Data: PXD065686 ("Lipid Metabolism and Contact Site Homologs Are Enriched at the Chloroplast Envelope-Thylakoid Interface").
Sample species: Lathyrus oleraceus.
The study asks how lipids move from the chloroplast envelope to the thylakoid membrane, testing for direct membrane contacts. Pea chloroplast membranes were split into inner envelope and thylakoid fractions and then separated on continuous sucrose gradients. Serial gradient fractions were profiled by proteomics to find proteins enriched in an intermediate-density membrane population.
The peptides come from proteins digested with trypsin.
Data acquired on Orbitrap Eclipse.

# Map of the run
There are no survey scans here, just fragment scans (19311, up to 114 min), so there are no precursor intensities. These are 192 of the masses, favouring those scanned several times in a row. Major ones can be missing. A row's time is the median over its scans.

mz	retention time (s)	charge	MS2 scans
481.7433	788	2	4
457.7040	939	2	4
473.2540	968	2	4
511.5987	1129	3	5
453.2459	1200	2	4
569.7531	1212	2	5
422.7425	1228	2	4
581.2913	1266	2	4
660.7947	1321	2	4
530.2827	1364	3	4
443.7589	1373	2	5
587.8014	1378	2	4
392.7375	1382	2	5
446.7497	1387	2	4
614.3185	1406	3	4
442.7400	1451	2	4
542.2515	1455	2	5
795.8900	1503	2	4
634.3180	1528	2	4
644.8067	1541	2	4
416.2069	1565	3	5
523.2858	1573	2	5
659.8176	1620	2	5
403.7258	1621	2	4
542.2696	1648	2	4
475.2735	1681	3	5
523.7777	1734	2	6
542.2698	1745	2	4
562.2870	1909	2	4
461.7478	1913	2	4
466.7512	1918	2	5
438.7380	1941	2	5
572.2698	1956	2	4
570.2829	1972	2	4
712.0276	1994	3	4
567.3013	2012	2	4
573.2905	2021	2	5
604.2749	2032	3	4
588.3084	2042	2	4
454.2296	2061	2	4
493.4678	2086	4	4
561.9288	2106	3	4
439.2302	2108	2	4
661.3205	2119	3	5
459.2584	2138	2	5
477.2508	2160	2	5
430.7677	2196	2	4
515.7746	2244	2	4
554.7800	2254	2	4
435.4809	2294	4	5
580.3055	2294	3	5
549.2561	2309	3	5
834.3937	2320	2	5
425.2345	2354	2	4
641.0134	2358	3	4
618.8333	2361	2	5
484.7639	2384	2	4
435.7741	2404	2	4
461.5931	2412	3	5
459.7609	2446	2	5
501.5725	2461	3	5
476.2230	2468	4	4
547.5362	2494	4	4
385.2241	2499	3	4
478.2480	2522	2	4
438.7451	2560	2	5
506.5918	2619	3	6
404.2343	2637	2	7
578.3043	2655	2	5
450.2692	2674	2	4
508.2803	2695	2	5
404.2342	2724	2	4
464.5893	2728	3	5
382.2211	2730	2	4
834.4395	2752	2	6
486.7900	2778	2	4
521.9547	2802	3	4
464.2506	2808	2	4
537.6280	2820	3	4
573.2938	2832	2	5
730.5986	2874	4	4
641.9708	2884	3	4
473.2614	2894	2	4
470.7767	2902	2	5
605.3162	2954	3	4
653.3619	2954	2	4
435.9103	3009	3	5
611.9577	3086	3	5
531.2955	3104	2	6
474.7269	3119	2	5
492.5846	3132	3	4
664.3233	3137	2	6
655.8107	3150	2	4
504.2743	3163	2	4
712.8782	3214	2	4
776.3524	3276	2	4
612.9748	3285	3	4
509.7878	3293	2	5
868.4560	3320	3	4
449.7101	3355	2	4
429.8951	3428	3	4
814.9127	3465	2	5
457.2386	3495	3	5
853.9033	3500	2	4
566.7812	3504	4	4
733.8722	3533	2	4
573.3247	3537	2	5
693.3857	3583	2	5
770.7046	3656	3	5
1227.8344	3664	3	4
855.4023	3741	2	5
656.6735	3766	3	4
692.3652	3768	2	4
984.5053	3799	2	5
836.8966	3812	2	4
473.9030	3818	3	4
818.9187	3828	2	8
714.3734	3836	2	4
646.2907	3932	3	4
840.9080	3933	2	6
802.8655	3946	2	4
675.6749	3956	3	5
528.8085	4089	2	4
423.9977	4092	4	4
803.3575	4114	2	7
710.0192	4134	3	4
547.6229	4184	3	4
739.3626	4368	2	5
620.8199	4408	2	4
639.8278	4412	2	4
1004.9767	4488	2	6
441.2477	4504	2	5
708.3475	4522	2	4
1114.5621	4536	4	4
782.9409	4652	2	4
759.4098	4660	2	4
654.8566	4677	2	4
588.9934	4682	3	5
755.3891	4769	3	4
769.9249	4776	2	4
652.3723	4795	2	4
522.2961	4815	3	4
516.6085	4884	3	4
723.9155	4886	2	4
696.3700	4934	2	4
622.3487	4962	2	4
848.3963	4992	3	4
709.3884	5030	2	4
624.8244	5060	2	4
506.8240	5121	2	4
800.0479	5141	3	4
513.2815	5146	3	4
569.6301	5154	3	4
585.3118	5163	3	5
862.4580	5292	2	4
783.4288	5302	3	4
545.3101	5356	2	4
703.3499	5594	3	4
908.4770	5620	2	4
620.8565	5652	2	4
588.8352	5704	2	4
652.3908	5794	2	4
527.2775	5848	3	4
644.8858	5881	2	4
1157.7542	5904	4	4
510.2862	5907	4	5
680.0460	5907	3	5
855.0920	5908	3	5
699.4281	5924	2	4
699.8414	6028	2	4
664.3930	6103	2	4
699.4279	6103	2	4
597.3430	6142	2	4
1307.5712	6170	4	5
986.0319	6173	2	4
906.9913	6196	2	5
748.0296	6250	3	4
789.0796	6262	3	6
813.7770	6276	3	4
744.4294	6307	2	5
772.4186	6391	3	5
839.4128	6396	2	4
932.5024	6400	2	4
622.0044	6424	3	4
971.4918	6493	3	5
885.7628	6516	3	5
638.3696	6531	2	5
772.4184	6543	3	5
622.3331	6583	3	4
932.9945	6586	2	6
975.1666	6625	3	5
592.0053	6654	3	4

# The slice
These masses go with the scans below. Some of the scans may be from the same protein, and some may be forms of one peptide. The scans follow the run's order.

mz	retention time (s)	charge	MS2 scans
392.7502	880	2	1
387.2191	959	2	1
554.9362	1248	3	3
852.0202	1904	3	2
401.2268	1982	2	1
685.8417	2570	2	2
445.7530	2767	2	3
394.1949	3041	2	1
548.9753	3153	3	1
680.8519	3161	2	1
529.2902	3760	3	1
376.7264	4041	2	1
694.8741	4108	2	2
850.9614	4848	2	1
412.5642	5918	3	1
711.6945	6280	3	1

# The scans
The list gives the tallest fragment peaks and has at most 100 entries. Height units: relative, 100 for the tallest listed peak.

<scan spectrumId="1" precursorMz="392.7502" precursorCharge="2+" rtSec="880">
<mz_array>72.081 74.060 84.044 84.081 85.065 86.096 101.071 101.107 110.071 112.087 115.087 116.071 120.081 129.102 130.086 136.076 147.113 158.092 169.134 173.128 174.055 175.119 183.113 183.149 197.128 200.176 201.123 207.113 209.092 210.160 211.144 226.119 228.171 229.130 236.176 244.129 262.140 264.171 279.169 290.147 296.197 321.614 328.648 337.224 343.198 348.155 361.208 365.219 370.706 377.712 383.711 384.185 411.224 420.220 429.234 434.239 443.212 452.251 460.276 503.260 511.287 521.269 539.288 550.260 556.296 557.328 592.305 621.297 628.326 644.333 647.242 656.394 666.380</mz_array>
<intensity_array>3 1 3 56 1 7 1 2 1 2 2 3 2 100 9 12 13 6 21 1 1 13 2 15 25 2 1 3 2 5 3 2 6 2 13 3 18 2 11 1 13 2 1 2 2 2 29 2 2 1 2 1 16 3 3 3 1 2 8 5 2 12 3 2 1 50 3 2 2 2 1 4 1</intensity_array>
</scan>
Explained peaks: 72.081 is immonium V, 84.081 is immonium K-NH3, 101.107 is a1, 129.102 is y1-H2O, 130.086 is y1-NH3, 147.113 is y1, 200.176 is a2, 210.160 is b2-H2O, 211.144 is b2-NH3, 228.171 is b2, 244.129 is y2-H2O, 262.140 is y2, 279.169 is y5++, 296.197 is internal-VPV, 343.198 is y3-H2O, 361.208 is y3, 411.224 is internal-PVVD, 460.276 is y4, 557.328 is y5, 656.394 is y6
Hits:
  KVPVVDK (very high)

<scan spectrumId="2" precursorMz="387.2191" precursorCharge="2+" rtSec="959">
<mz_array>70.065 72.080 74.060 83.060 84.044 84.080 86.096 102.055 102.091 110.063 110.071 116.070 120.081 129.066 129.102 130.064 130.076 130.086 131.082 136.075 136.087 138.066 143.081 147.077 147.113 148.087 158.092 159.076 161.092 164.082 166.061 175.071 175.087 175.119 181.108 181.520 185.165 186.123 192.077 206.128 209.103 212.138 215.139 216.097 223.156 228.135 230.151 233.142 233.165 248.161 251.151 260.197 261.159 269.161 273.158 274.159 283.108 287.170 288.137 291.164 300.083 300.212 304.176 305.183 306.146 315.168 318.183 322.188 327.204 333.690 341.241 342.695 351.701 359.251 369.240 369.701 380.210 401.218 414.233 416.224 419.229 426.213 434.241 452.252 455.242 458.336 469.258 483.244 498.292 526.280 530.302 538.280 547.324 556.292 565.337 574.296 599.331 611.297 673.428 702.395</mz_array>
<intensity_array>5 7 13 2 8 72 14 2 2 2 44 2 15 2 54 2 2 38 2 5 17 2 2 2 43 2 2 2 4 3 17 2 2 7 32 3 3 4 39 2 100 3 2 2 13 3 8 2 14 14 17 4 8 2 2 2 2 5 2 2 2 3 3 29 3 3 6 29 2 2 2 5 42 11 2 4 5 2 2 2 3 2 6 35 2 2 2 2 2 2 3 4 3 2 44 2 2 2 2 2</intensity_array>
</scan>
Explained peaks: 74.060 is immonium T, 84.080 is immonium K-NH3, 86.096 is immonium L/I, 110.071 is immonium H, 120.081 is immonium F, 129.102 is y1-H2O, 130.086 is y1-NH3, 131.082 is internal-GT-CO, 147.113 is y1, 159.076 is internal-GT, 181.108 is a2, 209.103 is b2, 223.156 is internal-HL-CO, 230.151 is y2-H2O, 233.165 is internal-LF-CO, 248.161 is y2, 251.151 is internal-HL, 261.159 is internal-LF, 287.170 is y3-H2O, 288.137 is internal-FGT-H2O, 304.176 is b3-H2O, 305.183 is y3, 306.146 is internal-FGT, 318.183 is internal-LFG, 322.188 is b3, 342.695 is y6-H2O++, 351.701 is y6++, 419.229 is internal-LFGT, 434.241 is y4-H2O, 452.252 is y4, 455.242 is internal-HLFG, 469.258 is b4, 526.280 is b5, 547.324 is y5-H2O, 565.337 is y5, 702.395 is y6
Hits:
  AHLFGTK (very high)

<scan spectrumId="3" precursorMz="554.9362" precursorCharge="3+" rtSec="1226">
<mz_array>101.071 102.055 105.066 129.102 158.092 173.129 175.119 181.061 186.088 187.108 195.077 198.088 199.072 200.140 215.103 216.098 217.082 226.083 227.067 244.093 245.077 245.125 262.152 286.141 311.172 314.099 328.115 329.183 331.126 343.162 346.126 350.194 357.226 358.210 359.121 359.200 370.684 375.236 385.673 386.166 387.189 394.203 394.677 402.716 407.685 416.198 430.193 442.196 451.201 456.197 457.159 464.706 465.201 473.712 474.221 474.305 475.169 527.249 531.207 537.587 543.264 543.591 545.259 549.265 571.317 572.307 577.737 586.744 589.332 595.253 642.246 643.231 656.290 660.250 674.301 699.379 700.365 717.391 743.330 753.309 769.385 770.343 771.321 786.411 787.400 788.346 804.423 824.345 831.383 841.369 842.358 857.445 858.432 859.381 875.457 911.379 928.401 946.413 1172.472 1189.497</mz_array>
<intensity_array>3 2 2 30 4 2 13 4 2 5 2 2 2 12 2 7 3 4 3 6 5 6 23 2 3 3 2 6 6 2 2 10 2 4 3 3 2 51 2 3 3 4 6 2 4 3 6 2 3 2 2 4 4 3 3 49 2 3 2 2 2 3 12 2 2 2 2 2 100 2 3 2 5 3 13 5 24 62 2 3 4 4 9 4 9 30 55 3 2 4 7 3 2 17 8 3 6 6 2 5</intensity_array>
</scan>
Explained peaks: 101.071 is immonium Q, 102.055 is immonium E, 158.092 is y1-NH3, 175.119 is y1, 186.088 is internal-NA, 187.108 is internal-DV-CO, 198.088 is internal-SQ-H2O, 199.072 is internal-TD-H2O, 200.140 is b2, 215.103 is internal-DV, 216.098 is internal-SQ, 217.082 is internal-TD, 226.083 is internal-EN-H2O, 227.067 is internal-DE-H2O, 244.093 is internal-EN, 245.077 is internal-DE, 245.125 is y2-NH3, 262.152 is y2, 311.172 is b3-H2O, 328.115 is internal-ETD-H2O, 329.183 is b3, 331.126 is internal-SQD, 343.162 is internal-QDV, 346.126 is internal-ETD, 350.194 is y6-H2O++, 357.226 is y3-H2O, 358.210 is y3-NH3, 359.121 is internal-DEN, 359.200 is y6++, 375.236 is y3, 385.673 is b7-H2O++, 386.166 is b7-NH3++, 394.203 is y7-NH3++, 394.677 is b7++, 402.716 is y7++, 430.193 is b8++, 464.706 is b9-H2O++, 465.201 is b9-NH3++, 473.712 is b9++, 474.221 is internal-KETD, 474.305 is y4, 475.169 is internal-ETDE, 527.249 is b5-H2O, 545.259 is b5, 549.265 is prec-NH3+++, 571.317 is y5-H2O, 572.307 is y5-NH3, 586.744 is b11-NH3++, 589.332 is y5, 595.253 is b11++, 656.290 is b6-H2O, 674.301 is b6, 699.379 is y6-H2O, 700.365 is y6-NH3, 717.391 is y6, 771.321 is b7-NH3, 786.411 is y7-H2O, 787.400 is y7-NH3, 788.346 is b7, 804.423 is y7, 831.383 is a8, 841.369 is b8-H2O, 842.358 is b8-NH3, 857.445 is y8-H2O, 858.432 is y8-NH3, 859.381 is b8, 875.457 is y8, 928.401 is b9-H2O, 946.413 is b9, 1172.472 is b11-NH3, 1189.497 is b11
Hits:
  AKETDENASQDVLSR (moderate)
  KAETDENASQDVLSR (very low)

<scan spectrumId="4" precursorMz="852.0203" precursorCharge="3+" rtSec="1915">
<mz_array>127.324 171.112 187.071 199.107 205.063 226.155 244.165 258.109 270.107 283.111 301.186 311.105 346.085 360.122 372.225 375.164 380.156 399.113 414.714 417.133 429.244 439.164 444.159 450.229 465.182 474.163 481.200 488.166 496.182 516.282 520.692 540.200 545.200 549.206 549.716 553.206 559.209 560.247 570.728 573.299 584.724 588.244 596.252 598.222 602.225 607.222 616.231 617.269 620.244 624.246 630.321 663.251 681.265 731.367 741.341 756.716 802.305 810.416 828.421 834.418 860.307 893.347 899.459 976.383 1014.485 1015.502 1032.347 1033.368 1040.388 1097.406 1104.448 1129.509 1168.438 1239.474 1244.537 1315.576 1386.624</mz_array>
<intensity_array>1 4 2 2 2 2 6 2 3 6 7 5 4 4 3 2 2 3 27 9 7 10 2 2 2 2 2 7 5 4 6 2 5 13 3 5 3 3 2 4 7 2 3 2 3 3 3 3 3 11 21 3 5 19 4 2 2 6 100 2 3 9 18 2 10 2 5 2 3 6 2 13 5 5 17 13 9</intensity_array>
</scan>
Explained peaks: 171.112 is internal-PT-CO, 187.071 is internal-AD, 199.107 is internal-PT, 205.063 is internal-M(ox)G, 226.155 is y2-H2O, 244.165 is y2, 258.109 is internal-AAD, 270.107 is internal-GPD, 283.111 is a2, 301.186 is y3, 311.105 is b2, 346.085 is internal-DDD, 360.122 is internal-PDM(ox), 372.225 is y4, 375.164 is b3-CH4SO, 414.714 is y10++, 429.244 is y5, 439.164 is b3, 450.229 is y11++, 496.182 is b4, 516.282 is y6, 553.206 is b5, 560.247 is b6-CH4SO, 573.299 is y7, 596.252 is a6, 607.222 is b6-NH3, 617.269 is b7-CH4SO, 624.246 is b6, 630.321 is y8, 663.251 is b7-H2O, 681.265 is b7, 731.367 is y9, 810.416 is y10-H2O, 828.421 is y10, 893.347 is b9, 899.459 is y11, 976.383 is b10-CH4SO, 1014.485 is y12, 1040.388 is b10, 1097.406 is b11, 1129.509 is y13, 1168.438 is b12, 1239.474 is b13, 1244.537 is y14, 1315.576 is y15, 1386.624 is y16
Hits:
  M(ox)YQGGAGPDM(ox)GAAADDDAPTGGSGAGPK (very high)

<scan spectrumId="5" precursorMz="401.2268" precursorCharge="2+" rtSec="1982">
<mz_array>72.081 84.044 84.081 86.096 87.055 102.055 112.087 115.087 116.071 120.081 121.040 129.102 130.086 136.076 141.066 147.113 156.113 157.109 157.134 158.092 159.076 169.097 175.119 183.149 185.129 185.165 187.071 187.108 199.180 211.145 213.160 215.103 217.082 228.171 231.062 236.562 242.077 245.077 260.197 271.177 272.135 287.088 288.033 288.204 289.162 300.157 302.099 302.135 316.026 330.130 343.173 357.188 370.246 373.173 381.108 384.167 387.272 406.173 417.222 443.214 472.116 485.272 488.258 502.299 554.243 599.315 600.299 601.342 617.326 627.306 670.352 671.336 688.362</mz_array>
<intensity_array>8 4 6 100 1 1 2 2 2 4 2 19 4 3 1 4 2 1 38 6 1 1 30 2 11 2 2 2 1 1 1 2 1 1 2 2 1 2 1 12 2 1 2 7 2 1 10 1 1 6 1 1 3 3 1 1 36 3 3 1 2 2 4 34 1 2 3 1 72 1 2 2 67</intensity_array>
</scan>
Explained peaks: 72.081 is immonium V, 86.096 is immonium L/I, 112.087 is immonium R-NH3, 157.109 is y1-H2O, 157.134 is a2, 158.092 is y1-NH3, 159.076 is internal-AD-CO, 175.119 is y1, 185.129 is b2, 185.165 is internal-VL-CO, 187.071 is internal-AD, 187.108 is internal-DV-CO, 213.160 is internal-VL, 215.103 is internal-DV, 231.062 is internal-DD, 271.177 is y2-NH3, 288.204 is y2, 300.157 is b3, 302.099 is internal-ADD, 330.130 is internal-DDV, 370.246 is y3-NH3, 387.272 is y3, 443.214 is internal-DDVL, 485.272 is y4-NH3, 502.299 is y4, 599.315 is y5-H2O, 600.299 is y5-NH3, 617.326 is y5, 670.352 is y6-H2O, 671.336 is y6-NH3, 688.362 is y6
Hits:
  LADDVLR (very high)

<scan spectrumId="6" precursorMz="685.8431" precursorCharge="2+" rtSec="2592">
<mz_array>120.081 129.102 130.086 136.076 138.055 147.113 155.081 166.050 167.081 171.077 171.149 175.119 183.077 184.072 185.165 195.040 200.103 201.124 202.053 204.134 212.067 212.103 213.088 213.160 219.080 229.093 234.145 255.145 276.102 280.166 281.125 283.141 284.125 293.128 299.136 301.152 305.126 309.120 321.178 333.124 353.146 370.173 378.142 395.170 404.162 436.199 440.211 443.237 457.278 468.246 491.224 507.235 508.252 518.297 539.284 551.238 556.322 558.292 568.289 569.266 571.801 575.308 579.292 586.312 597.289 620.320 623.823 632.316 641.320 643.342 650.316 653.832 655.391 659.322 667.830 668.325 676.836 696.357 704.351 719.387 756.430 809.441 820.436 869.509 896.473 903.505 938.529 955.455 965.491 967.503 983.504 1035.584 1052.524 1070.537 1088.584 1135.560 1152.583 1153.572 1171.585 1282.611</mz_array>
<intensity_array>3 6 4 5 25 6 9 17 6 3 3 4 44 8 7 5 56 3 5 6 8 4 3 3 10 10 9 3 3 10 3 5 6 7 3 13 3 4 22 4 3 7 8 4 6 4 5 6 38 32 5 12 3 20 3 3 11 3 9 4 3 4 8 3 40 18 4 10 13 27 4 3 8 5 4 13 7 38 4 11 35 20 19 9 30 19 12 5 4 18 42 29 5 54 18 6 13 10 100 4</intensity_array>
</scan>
Explained peaks: 120.081 is immonium F, 129.102 is y1-H2O, 130.086 is y1-NH3, 147.113 is y1, 183.077 is b2-NH3, 185.165 is internal-LV-CO, 200.103 is b2, 201.124 is internal-SL, 213.160 is internal-LV, 234.145 is y2, 283.141 is b3-H2O, 284.125 is b3-NH3, 301.152 is b3, 321.178 is y3, 370.173 is b4-H2O, 468.246 is y4, 597.289 is y5, 641.320 is y12-H2O++, 676.836 is prec-H2O++, 696.357 is y6, 809.441 is y7, 896.473 is y8, 965.491 is y9-H2O, 983.504 is y9, 1052.524 is y10-H2O, 1070.537 is y10, 1153.572 is y11-H2O, 1171.585 is y11, 1282.611 is y12-NH3
Hits:
  AQTSSSLVEFSSK (very high)

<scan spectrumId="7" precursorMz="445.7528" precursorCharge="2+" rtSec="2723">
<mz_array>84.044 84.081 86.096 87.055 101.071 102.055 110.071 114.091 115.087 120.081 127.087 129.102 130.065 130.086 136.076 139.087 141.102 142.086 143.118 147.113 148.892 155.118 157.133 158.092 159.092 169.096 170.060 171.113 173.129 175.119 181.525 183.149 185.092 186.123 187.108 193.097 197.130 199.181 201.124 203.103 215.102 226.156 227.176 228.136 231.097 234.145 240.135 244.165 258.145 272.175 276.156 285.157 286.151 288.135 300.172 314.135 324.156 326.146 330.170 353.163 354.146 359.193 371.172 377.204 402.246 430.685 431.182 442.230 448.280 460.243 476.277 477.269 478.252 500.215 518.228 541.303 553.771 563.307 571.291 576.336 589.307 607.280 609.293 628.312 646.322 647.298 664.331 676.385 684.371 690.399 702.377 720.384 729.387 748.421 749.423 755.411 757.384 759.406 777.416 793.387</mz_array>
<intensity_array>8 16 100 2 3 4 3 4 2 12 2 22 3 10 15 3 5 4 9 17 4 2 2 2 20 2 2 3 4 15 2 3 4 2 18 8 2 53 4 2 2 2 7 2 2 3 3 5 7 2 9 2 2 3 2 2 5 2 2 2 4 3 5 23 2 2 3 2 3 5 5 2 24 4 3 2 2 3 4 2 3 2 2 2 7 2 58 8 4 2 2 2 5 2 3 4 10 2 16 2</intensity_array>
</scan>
Explained peaks: 84.044 is immonium E-H2O, 84.081 is immonium K-NH3, 86.096 is immonium L/I, 102.055 is immonium E, 129.102 is y1-H2O, 130.086 is y1-NH3, 147.113 is y1, 159.092 is immonium W, 185.092 is internal-TT-H2O, 199.181 is a2, 203.103 is internal-TT, 227.176 is b2, 231.097 is internal-TE, 258.145 is y2-H2O, 272.175 is internal-LW-CO, 276.156 is y2, 288.135 is internal-WT, 300.172 is internal-LW, 324.156 is y5-NH3++, 359.193 is y3-H2O, 377.204 is y3, 460.243 is y4-H2O, 478.252 is y4, 518.228 is internal-WTTE, 646.322 is y5-H2O, 664.331 is y5, 759.406 is y6-H2O, 777.416 is y6
Hits:
  LLWTTEK (very high)

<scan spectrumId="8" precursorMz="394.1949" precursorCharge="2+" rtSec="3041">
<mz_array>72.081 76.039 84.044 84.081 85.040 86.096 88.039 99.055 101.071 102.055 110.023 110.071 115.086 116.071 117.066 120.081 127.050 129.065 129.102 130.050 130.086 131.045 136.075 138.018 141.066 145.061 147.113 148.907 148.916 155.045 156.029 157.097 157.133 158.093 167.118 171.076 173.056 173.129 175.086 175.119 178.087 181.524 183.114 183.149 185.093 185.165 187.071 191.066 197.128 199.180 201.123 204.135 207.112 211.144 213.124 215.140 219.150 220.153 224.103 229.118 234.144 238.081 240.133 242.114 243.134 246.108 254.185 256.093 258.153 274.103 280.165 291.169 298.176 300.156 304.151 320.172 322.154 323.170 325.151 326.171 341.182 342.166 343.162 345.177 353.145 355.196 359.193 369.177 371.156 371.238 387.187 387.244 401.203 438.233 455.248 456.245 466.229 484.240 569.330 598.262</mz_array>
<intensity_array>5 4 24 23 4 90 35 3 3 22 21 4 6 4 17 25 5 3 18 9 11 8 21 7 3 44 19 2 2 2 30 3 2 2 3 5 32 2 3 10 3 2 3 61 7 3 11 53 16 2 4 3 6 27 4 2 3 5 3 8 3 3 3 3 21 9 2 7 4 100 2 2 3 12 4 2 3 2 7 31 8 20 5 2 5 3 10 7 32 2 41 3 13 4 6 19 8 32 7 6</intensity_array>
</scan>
Explained peaks: 76.039 is y1, 84.044 is immonium E-H2O, 86.096 is immonium L/I, 88.039 is immonium D, 102.055 is immonium E, 117.066 is a2, 127.050 is b2-H2O, 145.061 is b2, 173.056 is y2-H2O, 191.066 is y2, 246.108 is a3, 256.093 is b3-H2O, 274.103 is b3, 300.156 is internal-GEL, 304.151 is y3, 326.171 is internal-PLD, 359.193 is a4, 369.177 is b4-H2O, 387.187 is b4, 401.203 is y4, 456.245 is a5, 466.229 is b5-H2O, 484.240 is b5
Hits:
  SGELPLDG (very high)

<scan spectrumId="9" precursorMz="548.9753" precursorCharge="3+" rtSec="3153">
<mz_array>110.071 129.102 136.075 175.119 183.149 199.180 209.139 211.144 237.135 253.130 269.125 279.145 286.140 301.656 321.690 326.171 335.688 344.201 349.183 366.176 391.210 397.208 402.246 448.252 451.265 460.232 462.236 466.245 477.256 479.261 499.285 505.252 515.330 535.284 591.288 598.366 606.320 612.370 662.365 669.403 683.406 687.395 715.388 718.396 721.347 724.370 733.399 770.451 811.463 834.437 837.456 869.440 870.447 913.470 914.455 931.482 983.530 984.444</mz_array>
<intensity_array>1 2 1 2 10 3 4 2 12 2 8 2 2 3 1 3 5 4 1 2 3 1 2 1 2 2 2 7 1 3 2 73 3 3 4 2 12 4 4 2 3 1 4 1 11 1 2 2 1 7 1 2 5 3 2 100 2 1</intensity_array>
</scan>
Explained peaks: 175.119 is y1, 402.246 is y3, 448.252 is b8-NH3++, 499.285 is b4, 515.330 is y4, 598.366 is y5-CH4SO, 612.370 is b5, 662.365 is y5, 669.403 is y6-CH4SO, 683.406 is b6, 733.399 is y6, 770.451 is y7-CH4SO, 811.463 is b7, 834.437 is y7
Hits:
  KQELLAQTAM(ox)LQVR (high)
Probable second peptide in the scan: HVPGNPIPLDASVSSR/3 at m/z 549.29, with 237.135 is b2, 349.183 is y3, 391.210 is b4, 505.252 is b5, 535.284 is y5, 606.320 is y6, 715.388 is b7, 721.347 is y7, 931.482 is y9

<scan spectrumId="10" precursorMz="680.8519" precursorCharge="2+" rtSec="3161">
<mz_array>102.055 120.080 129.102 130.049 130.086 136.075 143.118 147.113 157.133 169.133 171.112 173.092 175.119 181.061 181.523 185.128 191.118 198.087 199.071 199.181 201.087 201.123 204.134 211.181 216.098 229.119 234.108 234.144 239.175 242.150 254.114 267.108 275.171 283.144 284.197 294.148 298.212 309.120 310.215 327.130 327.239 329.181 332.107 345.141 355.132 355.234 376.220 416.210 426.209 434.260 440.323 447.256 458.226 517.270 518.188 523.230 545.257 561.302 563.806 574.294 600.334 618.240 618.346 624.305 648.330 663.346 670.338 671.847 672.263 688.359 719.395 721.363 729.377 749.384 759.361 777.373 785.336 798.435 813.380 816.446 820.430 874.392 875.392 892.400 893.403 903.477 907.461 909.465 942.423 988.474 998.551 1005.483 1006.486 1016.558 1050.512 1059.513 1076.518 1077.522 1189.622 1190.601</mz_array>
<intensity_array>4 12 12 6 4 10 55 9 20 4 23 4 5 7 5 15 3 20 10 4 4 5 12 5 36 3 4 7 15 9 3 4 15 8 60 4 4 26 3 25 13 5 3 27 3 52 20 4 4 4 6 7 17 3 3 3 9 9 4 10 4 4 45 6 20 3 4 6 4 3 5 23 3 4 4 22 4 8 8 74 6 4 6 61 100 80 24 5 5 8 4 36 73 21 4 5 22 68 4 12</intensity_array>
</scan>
Explained peaks: -
Hits: unidentified

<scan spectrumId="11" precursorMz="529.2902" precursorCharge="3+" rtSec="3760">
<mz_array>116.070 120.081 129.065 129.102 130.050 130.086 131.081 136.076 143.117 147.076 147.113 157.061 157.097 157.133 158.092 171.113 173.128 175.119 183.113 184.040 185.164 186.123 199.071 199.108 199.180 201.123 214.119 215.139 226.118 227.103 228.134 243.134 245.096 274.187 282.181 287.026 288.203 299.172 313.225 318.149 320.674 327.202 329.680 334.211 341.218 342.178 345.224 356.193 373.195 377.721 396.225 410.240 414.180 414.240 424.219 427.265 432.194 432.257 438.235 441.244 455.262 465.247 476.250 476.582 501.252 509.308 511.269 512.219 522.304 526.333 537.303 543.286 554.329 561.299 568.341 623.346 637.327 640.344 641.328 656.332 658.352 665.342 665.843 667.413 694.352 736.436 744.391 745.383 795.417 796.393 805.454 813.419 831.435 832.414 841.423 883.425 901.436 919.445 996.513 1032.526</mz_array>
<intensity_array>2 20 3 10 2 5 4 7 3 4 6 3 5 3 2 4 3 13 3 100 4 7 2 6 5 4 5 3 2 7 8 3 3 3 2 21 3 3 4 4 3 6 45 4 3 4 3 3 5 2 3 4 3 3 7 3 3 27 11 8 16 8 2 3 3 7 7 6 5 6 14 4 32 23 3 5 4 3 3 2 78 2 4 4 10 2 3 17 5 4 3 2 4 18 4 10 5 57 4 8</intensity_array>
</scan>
Explained peaks: 129.065 is internal-GA, 129.102 is a2, 143.117 is internal-AV-CO, 157.097 is b2, 158.092 is y1-NH3, 171.113 is internal-AV, 173.128 is internal-IS-CO, 175.119 is y1, 183.113 is internal-IS-H2O, 186.123 is internal-NV-CO, 199.108 is internal-PE-CO, 201.123 is internal-IS, 214.119 is internal-NV, 227.103 is internal-PE, 228.134 is b3, 274.187 is y2, 299.172 is internal-AIN, 313.225 is a4, 320.674 is y6-H2O++, 327.202 is internal-INV, 329.680 is y6++, 341.218 is b4, 345.224 is y3, 356.193 is internal-GAIN, 373.195 is y7++, 427.265 is a5, 432.257 is y4, 438.235 is b5-NH3, 455.262 is b5, 526.333 is a6, 537.303 is b6-NH3, 543.286 is y5-H2O, 554.329 is b6, 561.299 is y5, 640.344 is y6-H2O, 641.328 is y6-NH3, 658.352 is y6, 667.413 is b7, 736.436 is b8-H2O, 745.383 is y7, 832.414 is y8, 901.436 is y9-H2O, 919.445 is y9, 1032.526 is y10
Hits:
  VGAINVISSSPESAVR (very high)

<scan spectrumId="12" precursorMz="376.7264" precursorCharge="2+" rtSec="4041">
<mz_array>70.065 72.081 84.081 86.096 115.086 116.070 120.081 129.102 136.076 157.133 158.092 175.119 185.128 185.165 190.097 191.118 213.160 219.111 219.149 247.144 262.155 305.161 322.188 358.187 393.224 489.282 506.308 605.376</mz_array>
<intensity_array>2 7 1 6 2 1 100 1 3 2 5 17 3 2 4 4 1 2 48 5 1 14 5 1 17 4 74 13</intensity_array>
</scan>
Explained peaks: -
Hits: not identified

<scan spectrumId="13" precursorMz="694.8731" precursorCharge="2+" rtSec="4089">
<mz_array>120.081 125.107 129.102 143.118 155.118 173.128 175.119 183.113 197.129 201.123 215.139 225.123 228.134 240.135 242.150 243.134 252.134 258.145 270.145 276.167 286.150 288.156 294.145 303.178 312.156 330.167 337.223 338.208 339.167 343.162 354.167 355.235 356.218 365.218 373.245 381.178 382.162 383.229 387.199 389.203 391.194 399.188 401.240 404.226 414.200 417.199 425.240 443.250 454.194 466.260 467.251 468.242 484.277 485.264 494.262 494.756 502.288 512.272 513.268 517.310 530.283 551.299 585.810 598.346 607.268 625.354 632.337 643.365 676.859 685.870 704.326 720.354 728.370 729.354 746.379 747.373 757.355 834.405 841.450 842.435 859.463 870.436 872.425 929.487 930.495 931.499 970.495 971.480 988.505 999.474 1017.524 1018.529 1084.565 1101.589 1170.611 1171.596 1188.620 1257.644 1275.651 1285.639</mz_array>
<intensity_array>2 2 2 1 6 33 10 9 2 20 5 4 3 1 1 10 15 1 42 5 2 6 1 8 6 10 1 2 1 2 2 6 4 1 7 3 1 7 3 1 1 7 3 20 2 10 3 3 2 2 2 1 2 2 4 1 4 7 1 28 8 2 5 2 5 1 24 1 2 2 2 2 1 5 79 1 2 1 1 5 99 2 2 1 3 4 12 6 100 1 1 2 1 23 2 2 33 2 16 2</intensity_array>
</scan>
Explained peaks: 173.128 is a2, 175.119 is y1, 183.113 is b2-H2O, 197.129 is internal-LT-H2O, 201.123 is b2, 215.139 is internal-LT, 225.123 is internal-LE-H2O, 228.134 is internal-LN, 243.134 is internal-LE, 270.145 is b3-H2O, 286.150 is y2-NH3, 288.156 is b3, 303.178 is y2, 312.156 is internal-SLE-H2O, 330.167 is internal-SLE, 338.208 is internal-LEL-H2O, 343.162 is internal-LND, 356.218 is internal-LEL, 373.245 is a4, 383.229 is b4-H2O, 387.199 is y3-NH3, 401.240 is b4, 404.226 is y3, 417.199 is internal-SSLE, 443.250 is internal-SLEL, 494.756 is y8++, 502.288 is a5, 512.272 is b5-H2O, 517.310 is y4, 530.283 is b5, 551.299 is y9++, 585.810 is y10-H2O++, 625.354 is b6-H2O, 632.337 is y5, 643.365 is b6, 685.870 is prec-H2O++, 728.370 is y6-H2O, 729.354 is y6-NH3, 746.379 is y6, 841.450 is y7-H2O, 842.435 is y7-NH3, 859.463 is y7, 970.495 is y8-H2O, 971.480 is y8-NH3, 988.505 is y8, 1084.565 is y9-NH3, 1101.589 is y9, 1170.611 is y10-H2O, 1171.596 is y10-NH3, 1188.620 is y10, 1257.644 is y11-H2O, 1275.651 is y11
Hits:
  LSSLELNDLTQR (very high)

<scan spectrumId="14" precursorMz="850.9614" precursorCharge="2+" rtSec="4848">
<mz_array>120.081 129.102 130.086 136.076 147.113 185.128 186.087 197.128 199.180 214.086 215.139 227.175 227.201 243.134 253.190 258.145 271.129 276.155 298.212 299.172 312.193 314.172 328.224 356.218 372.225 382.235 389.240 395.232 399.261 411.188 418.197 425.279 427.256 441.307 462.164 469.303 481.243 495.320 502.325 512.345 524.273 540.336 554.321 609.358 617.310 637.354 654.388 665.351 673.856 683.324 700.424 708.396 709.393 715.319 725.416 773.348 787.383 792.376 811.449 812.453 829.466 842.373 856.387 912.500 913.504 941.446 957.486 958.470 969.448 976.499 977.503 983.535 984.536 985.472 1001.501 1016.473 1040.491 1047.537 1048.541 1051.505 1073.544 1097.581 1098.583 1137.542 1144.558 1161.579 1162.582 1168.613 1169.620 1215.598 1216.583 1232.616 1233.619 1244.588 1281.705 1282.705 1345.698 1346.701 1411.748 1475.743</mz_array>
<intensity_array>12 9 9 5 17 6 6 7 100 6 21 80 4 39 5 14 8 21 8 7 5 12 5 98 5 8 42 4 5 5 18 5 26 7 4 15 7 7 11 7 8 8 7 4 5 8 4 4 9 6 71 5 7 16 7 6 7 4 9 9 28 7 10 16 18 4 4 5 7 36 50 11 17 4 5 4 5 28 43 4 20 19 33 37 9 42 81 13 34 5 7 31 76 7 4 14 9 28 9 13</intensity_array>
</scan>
Explained peaks: 129.102 is y1-H2O, 130.086 is y1-NH3, 147.113 is y1, 185.128 is internal-LA, 186.087 is internal-AN, 197.128 is internal-TI-H2O, 199.180 is a2, 215.139 is internal-TI, 227.175 is b2, 243.134 is internal-LE, 258.145 is y2-H2O, 276.155 is y2, 299.172 is internal-LAN, 312.193 is internal-PTI, 314.172 is internal-ELA, 328.224 is a3, 356.218 is b3, 389.240 is y3, 427.256 is internal-LELA, 441.307 is a4, 462.164 is internal-NAM(ox)E, 469.303 is b4, 502.325 is y4, 512.345 is a5, 524.273 is y9++, 540.336 is b5, 554.321 is internal-PTILE, 637.354 is b6-NH3, 654.388 is b6, 700.424 is y6, 708.396 is b7-NH3, 725.416 is b7, 811.449 is y7-H2O, 812.453 is y7-H2O isotope, 829.466 is y7, 912.500 is y8-CH4SO, 913.504 is y8-CH4SO isotope, 976.499 is y8, 983.535 is y9-CH4SO, 1001.501 is b9, 1047.537 is y9, 1097.581 is y10-CH4SO, 1144.558 is y10-NH3, 1161.579 is y10, 1168.613 is y11-CH4SO, 1215.598 is y11-NH3, 1232.616 is y11, 1281.705 is y12-CH4SO, 1345.698 is y12
Hits:
  LLELANAM(ox)EPTILEK (very high)

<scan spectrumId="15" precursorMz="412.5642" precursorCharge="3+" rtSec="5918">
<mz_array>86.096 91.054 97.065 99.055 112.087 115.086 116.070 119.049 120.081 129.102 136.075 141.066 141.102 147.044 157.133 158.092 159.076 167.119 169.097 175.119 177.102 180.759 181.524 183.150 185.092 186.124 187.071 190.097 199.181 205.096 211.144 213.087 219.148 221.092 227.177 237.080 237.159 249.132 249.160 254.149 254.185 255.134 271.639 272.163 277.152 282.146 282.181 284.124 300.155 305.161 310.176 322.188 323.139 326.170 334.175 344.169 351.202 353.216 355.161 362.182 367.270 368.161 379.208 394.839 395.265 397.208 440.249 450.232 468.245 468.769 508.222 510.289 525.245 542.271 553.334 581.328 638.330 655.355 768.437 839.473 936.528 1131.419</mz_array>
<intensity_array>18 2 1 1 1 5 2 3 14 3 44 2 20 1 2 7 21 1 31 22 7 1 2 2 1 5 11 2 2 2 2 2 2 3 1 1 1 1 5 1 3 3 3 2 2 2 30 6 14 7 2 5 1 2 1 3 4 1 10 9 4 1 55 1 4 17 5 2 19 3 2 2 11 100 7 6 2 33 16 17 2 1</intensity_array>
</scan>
Explained peaks: 86.096 is immonium L/I, 112.087 is immonium R-NH3, 120.081 is immonium F, 136.075 is immonium Y, 141.102 is internal-PA-CO, 158.092 is y1-NH3, 159.076 is a2, 169.097 is internal-PA, 175.119 is y1, 177.102 is internal-GF-CO, 183.150 is internal-LP-CO, 187.071 is b2, 199.181 is internal-LL-CO, 205.096 is internal-GF, 211.144 is internal-LP, 221.092 is internal-YG, 227.177 is internal-LL, 249.160 is internal-LY-CO, 271.639 is y4++, 272.163 is a3, 277.152 is internal-LY, 282.146 is b3-H2O, 282.181 is internal-ALP, 300.155 is b3, 305.161 is y2-NH3, 322.188 is y2, 334.175 is internal-LYG, 353.216 is internal-ALPA, 362.182 is y3-NH3, 368.161 is internal-YGF, 379.208 is y3, 395.265 is internal-LPAL, 397.208 is b4, 440.249 is a5, 450.232 is b5-H2O, 468.245 is b5, 468.769 is y8++, 525.245 is y4-NH3, 542.271 is y4, 553.334 is a6, 581.328 is b6, 638.330 is y5-NH3, 655.355 is y5, 768.437 is y6, 839.473 is y7, 936.528 is y8
Hits:
  DALPALLYGFR (very high)

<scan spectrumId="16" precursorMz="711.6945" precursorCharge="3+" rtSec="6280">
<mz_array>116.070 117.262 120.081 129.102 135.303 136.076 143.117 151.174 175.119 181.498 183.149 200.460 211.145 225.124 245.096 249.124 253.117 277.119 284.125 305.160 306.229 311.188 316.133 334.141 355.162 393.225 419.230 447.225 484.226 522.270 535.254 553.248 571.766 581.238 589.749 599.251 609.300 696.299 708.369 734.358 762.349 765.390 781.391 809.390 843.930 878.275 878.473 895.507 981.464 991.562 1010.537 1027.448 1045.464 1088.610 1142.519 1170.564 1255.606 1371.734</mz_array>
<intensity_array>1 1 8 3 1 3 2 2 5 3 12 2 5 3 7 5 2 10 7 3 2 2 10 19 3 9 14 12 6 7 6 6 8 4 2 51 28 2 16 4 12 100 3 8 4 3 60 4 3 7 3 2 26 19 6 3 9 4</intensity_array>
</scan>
Explained peaks: 120.081 is immonium F, 175.119 is y1, 183.149 is internal-IP-CO, 211.145 is internal-IP, 245.096 is internal-PM(ox), 249.124 is a2, 277.119 is b2, 284.125 is internal-PAD, 305.160 is y2-NH3, 316.133 is b3-H2O, 334.141 is b3, 355.162 is internal-APAD, 393.225 is y3, 419.230 is a4, 447.225 is b4, 484.226 is internal-PM(ox)APA, 522.270 is y4, 599.251 is internal-PM(ox)APAD, 609.300 is y5, 708.369 is y6, 734.358 is a7, 762.349 is b7, 765.390 is y7, 843.930 is y16++, 878.473 is y8, 981.464 is b10-CH4SO, 991.562 is y9, 1027.448 is b10-H2O, 1045.464 is b10, 1088.610 is y10, 1142.519 is b11, 1255.606 is b12, 1371.734 is y13
Hits:
  FEGIPM(ox)APADPILGVSEAFR (very high)

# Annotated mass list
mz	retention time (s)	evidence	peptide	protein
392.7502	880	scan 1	KVPVVDK	Uncharacterized protein (A0A9D5AZ53)
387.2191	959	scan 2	AHLFGTK	Plastid-lipid-associated protein 11 (A0A9D4Y424)
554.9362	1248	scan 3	AKETDENASQDVLSR (uncertain)	Ubiquitin-like protease family profile domain-containing protein (A0A9D4W1D4), if the peptide is right
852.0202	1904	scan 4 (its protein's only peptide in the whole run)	M(ox)YQGGAGPDM(ox)GAAADDDAPTGGSGAGPK	Mediator of RNA polymerase II transcription subunit 37c (A0A9D4XWD6) (rests on one peptide)
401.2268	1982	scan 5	LADDVLR	ftsZ
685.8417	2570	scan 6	AQTSSSLVEFSSK	a variant or close relative of Protein THYLAKOID FORMATION1 (A0A9D5A1L5)
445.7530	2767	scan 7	LLWTTEK	Plastid-lipid-associated protein 11 (A0A9D4Y424)
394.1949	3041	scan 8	SGELPLDG	Peptidyl-prolyl cis-trans isomerase (A0A9D4WB51)
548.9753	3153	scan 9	KQELLAQTAM(ox)LQVR	Uncharacterized protein (A0A9D5AZ53)
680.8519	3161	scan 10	not assigned	-
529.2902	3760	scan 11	VGAINVISSSPESAVR	Aspartate aminotransferase (A0A9D4W2A0)
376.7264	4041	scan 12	not assigned	-
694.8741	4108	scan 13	LSSLELNDLTQR	Transmembrane protein (A0A9D5BDN5)
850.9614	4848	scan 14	LLELANAM(ox)EPTILEK	Protein THYLAKOID FORMATION1 (A0A9D5A1L5)
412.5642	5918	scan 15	DALPALLYGFR	Ubiquitin-like protease family profile domain-containing protein (A0A9D4W1D4)
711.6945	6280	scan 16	FEGIPM(ox)APADPILGVSEAFR	Aspartate aminotransferase (A0A9D4W2A0)

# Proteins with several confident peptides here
- Scans 1 and 9: 2 peptides of Uncharacterized protein (KIW84_034254, A0A9D5AZ53). These scans cover residues 50-63 and 159-165 of its 224 residues.
- Scans 2 and 7: 2 peptides of Plastid-lipid-associated protein 11 (KIW84_034906, A0A9D4Y424). These scans cover residues 100-106 and 115-121 of its 219 residues.
- Scans 6 and 14: 2 peptides of Protein THYLAKOID FORMATION1 (KIW84_075194, A0A9D5A1L5) or of its close relatives.
- Scans 11 and 16: 2 peptides of Aspartate aminotransferase (KIW84_060753, A0A9D4W2A0). These scans cover residues 56-75 and 310-325 of its 456 residues.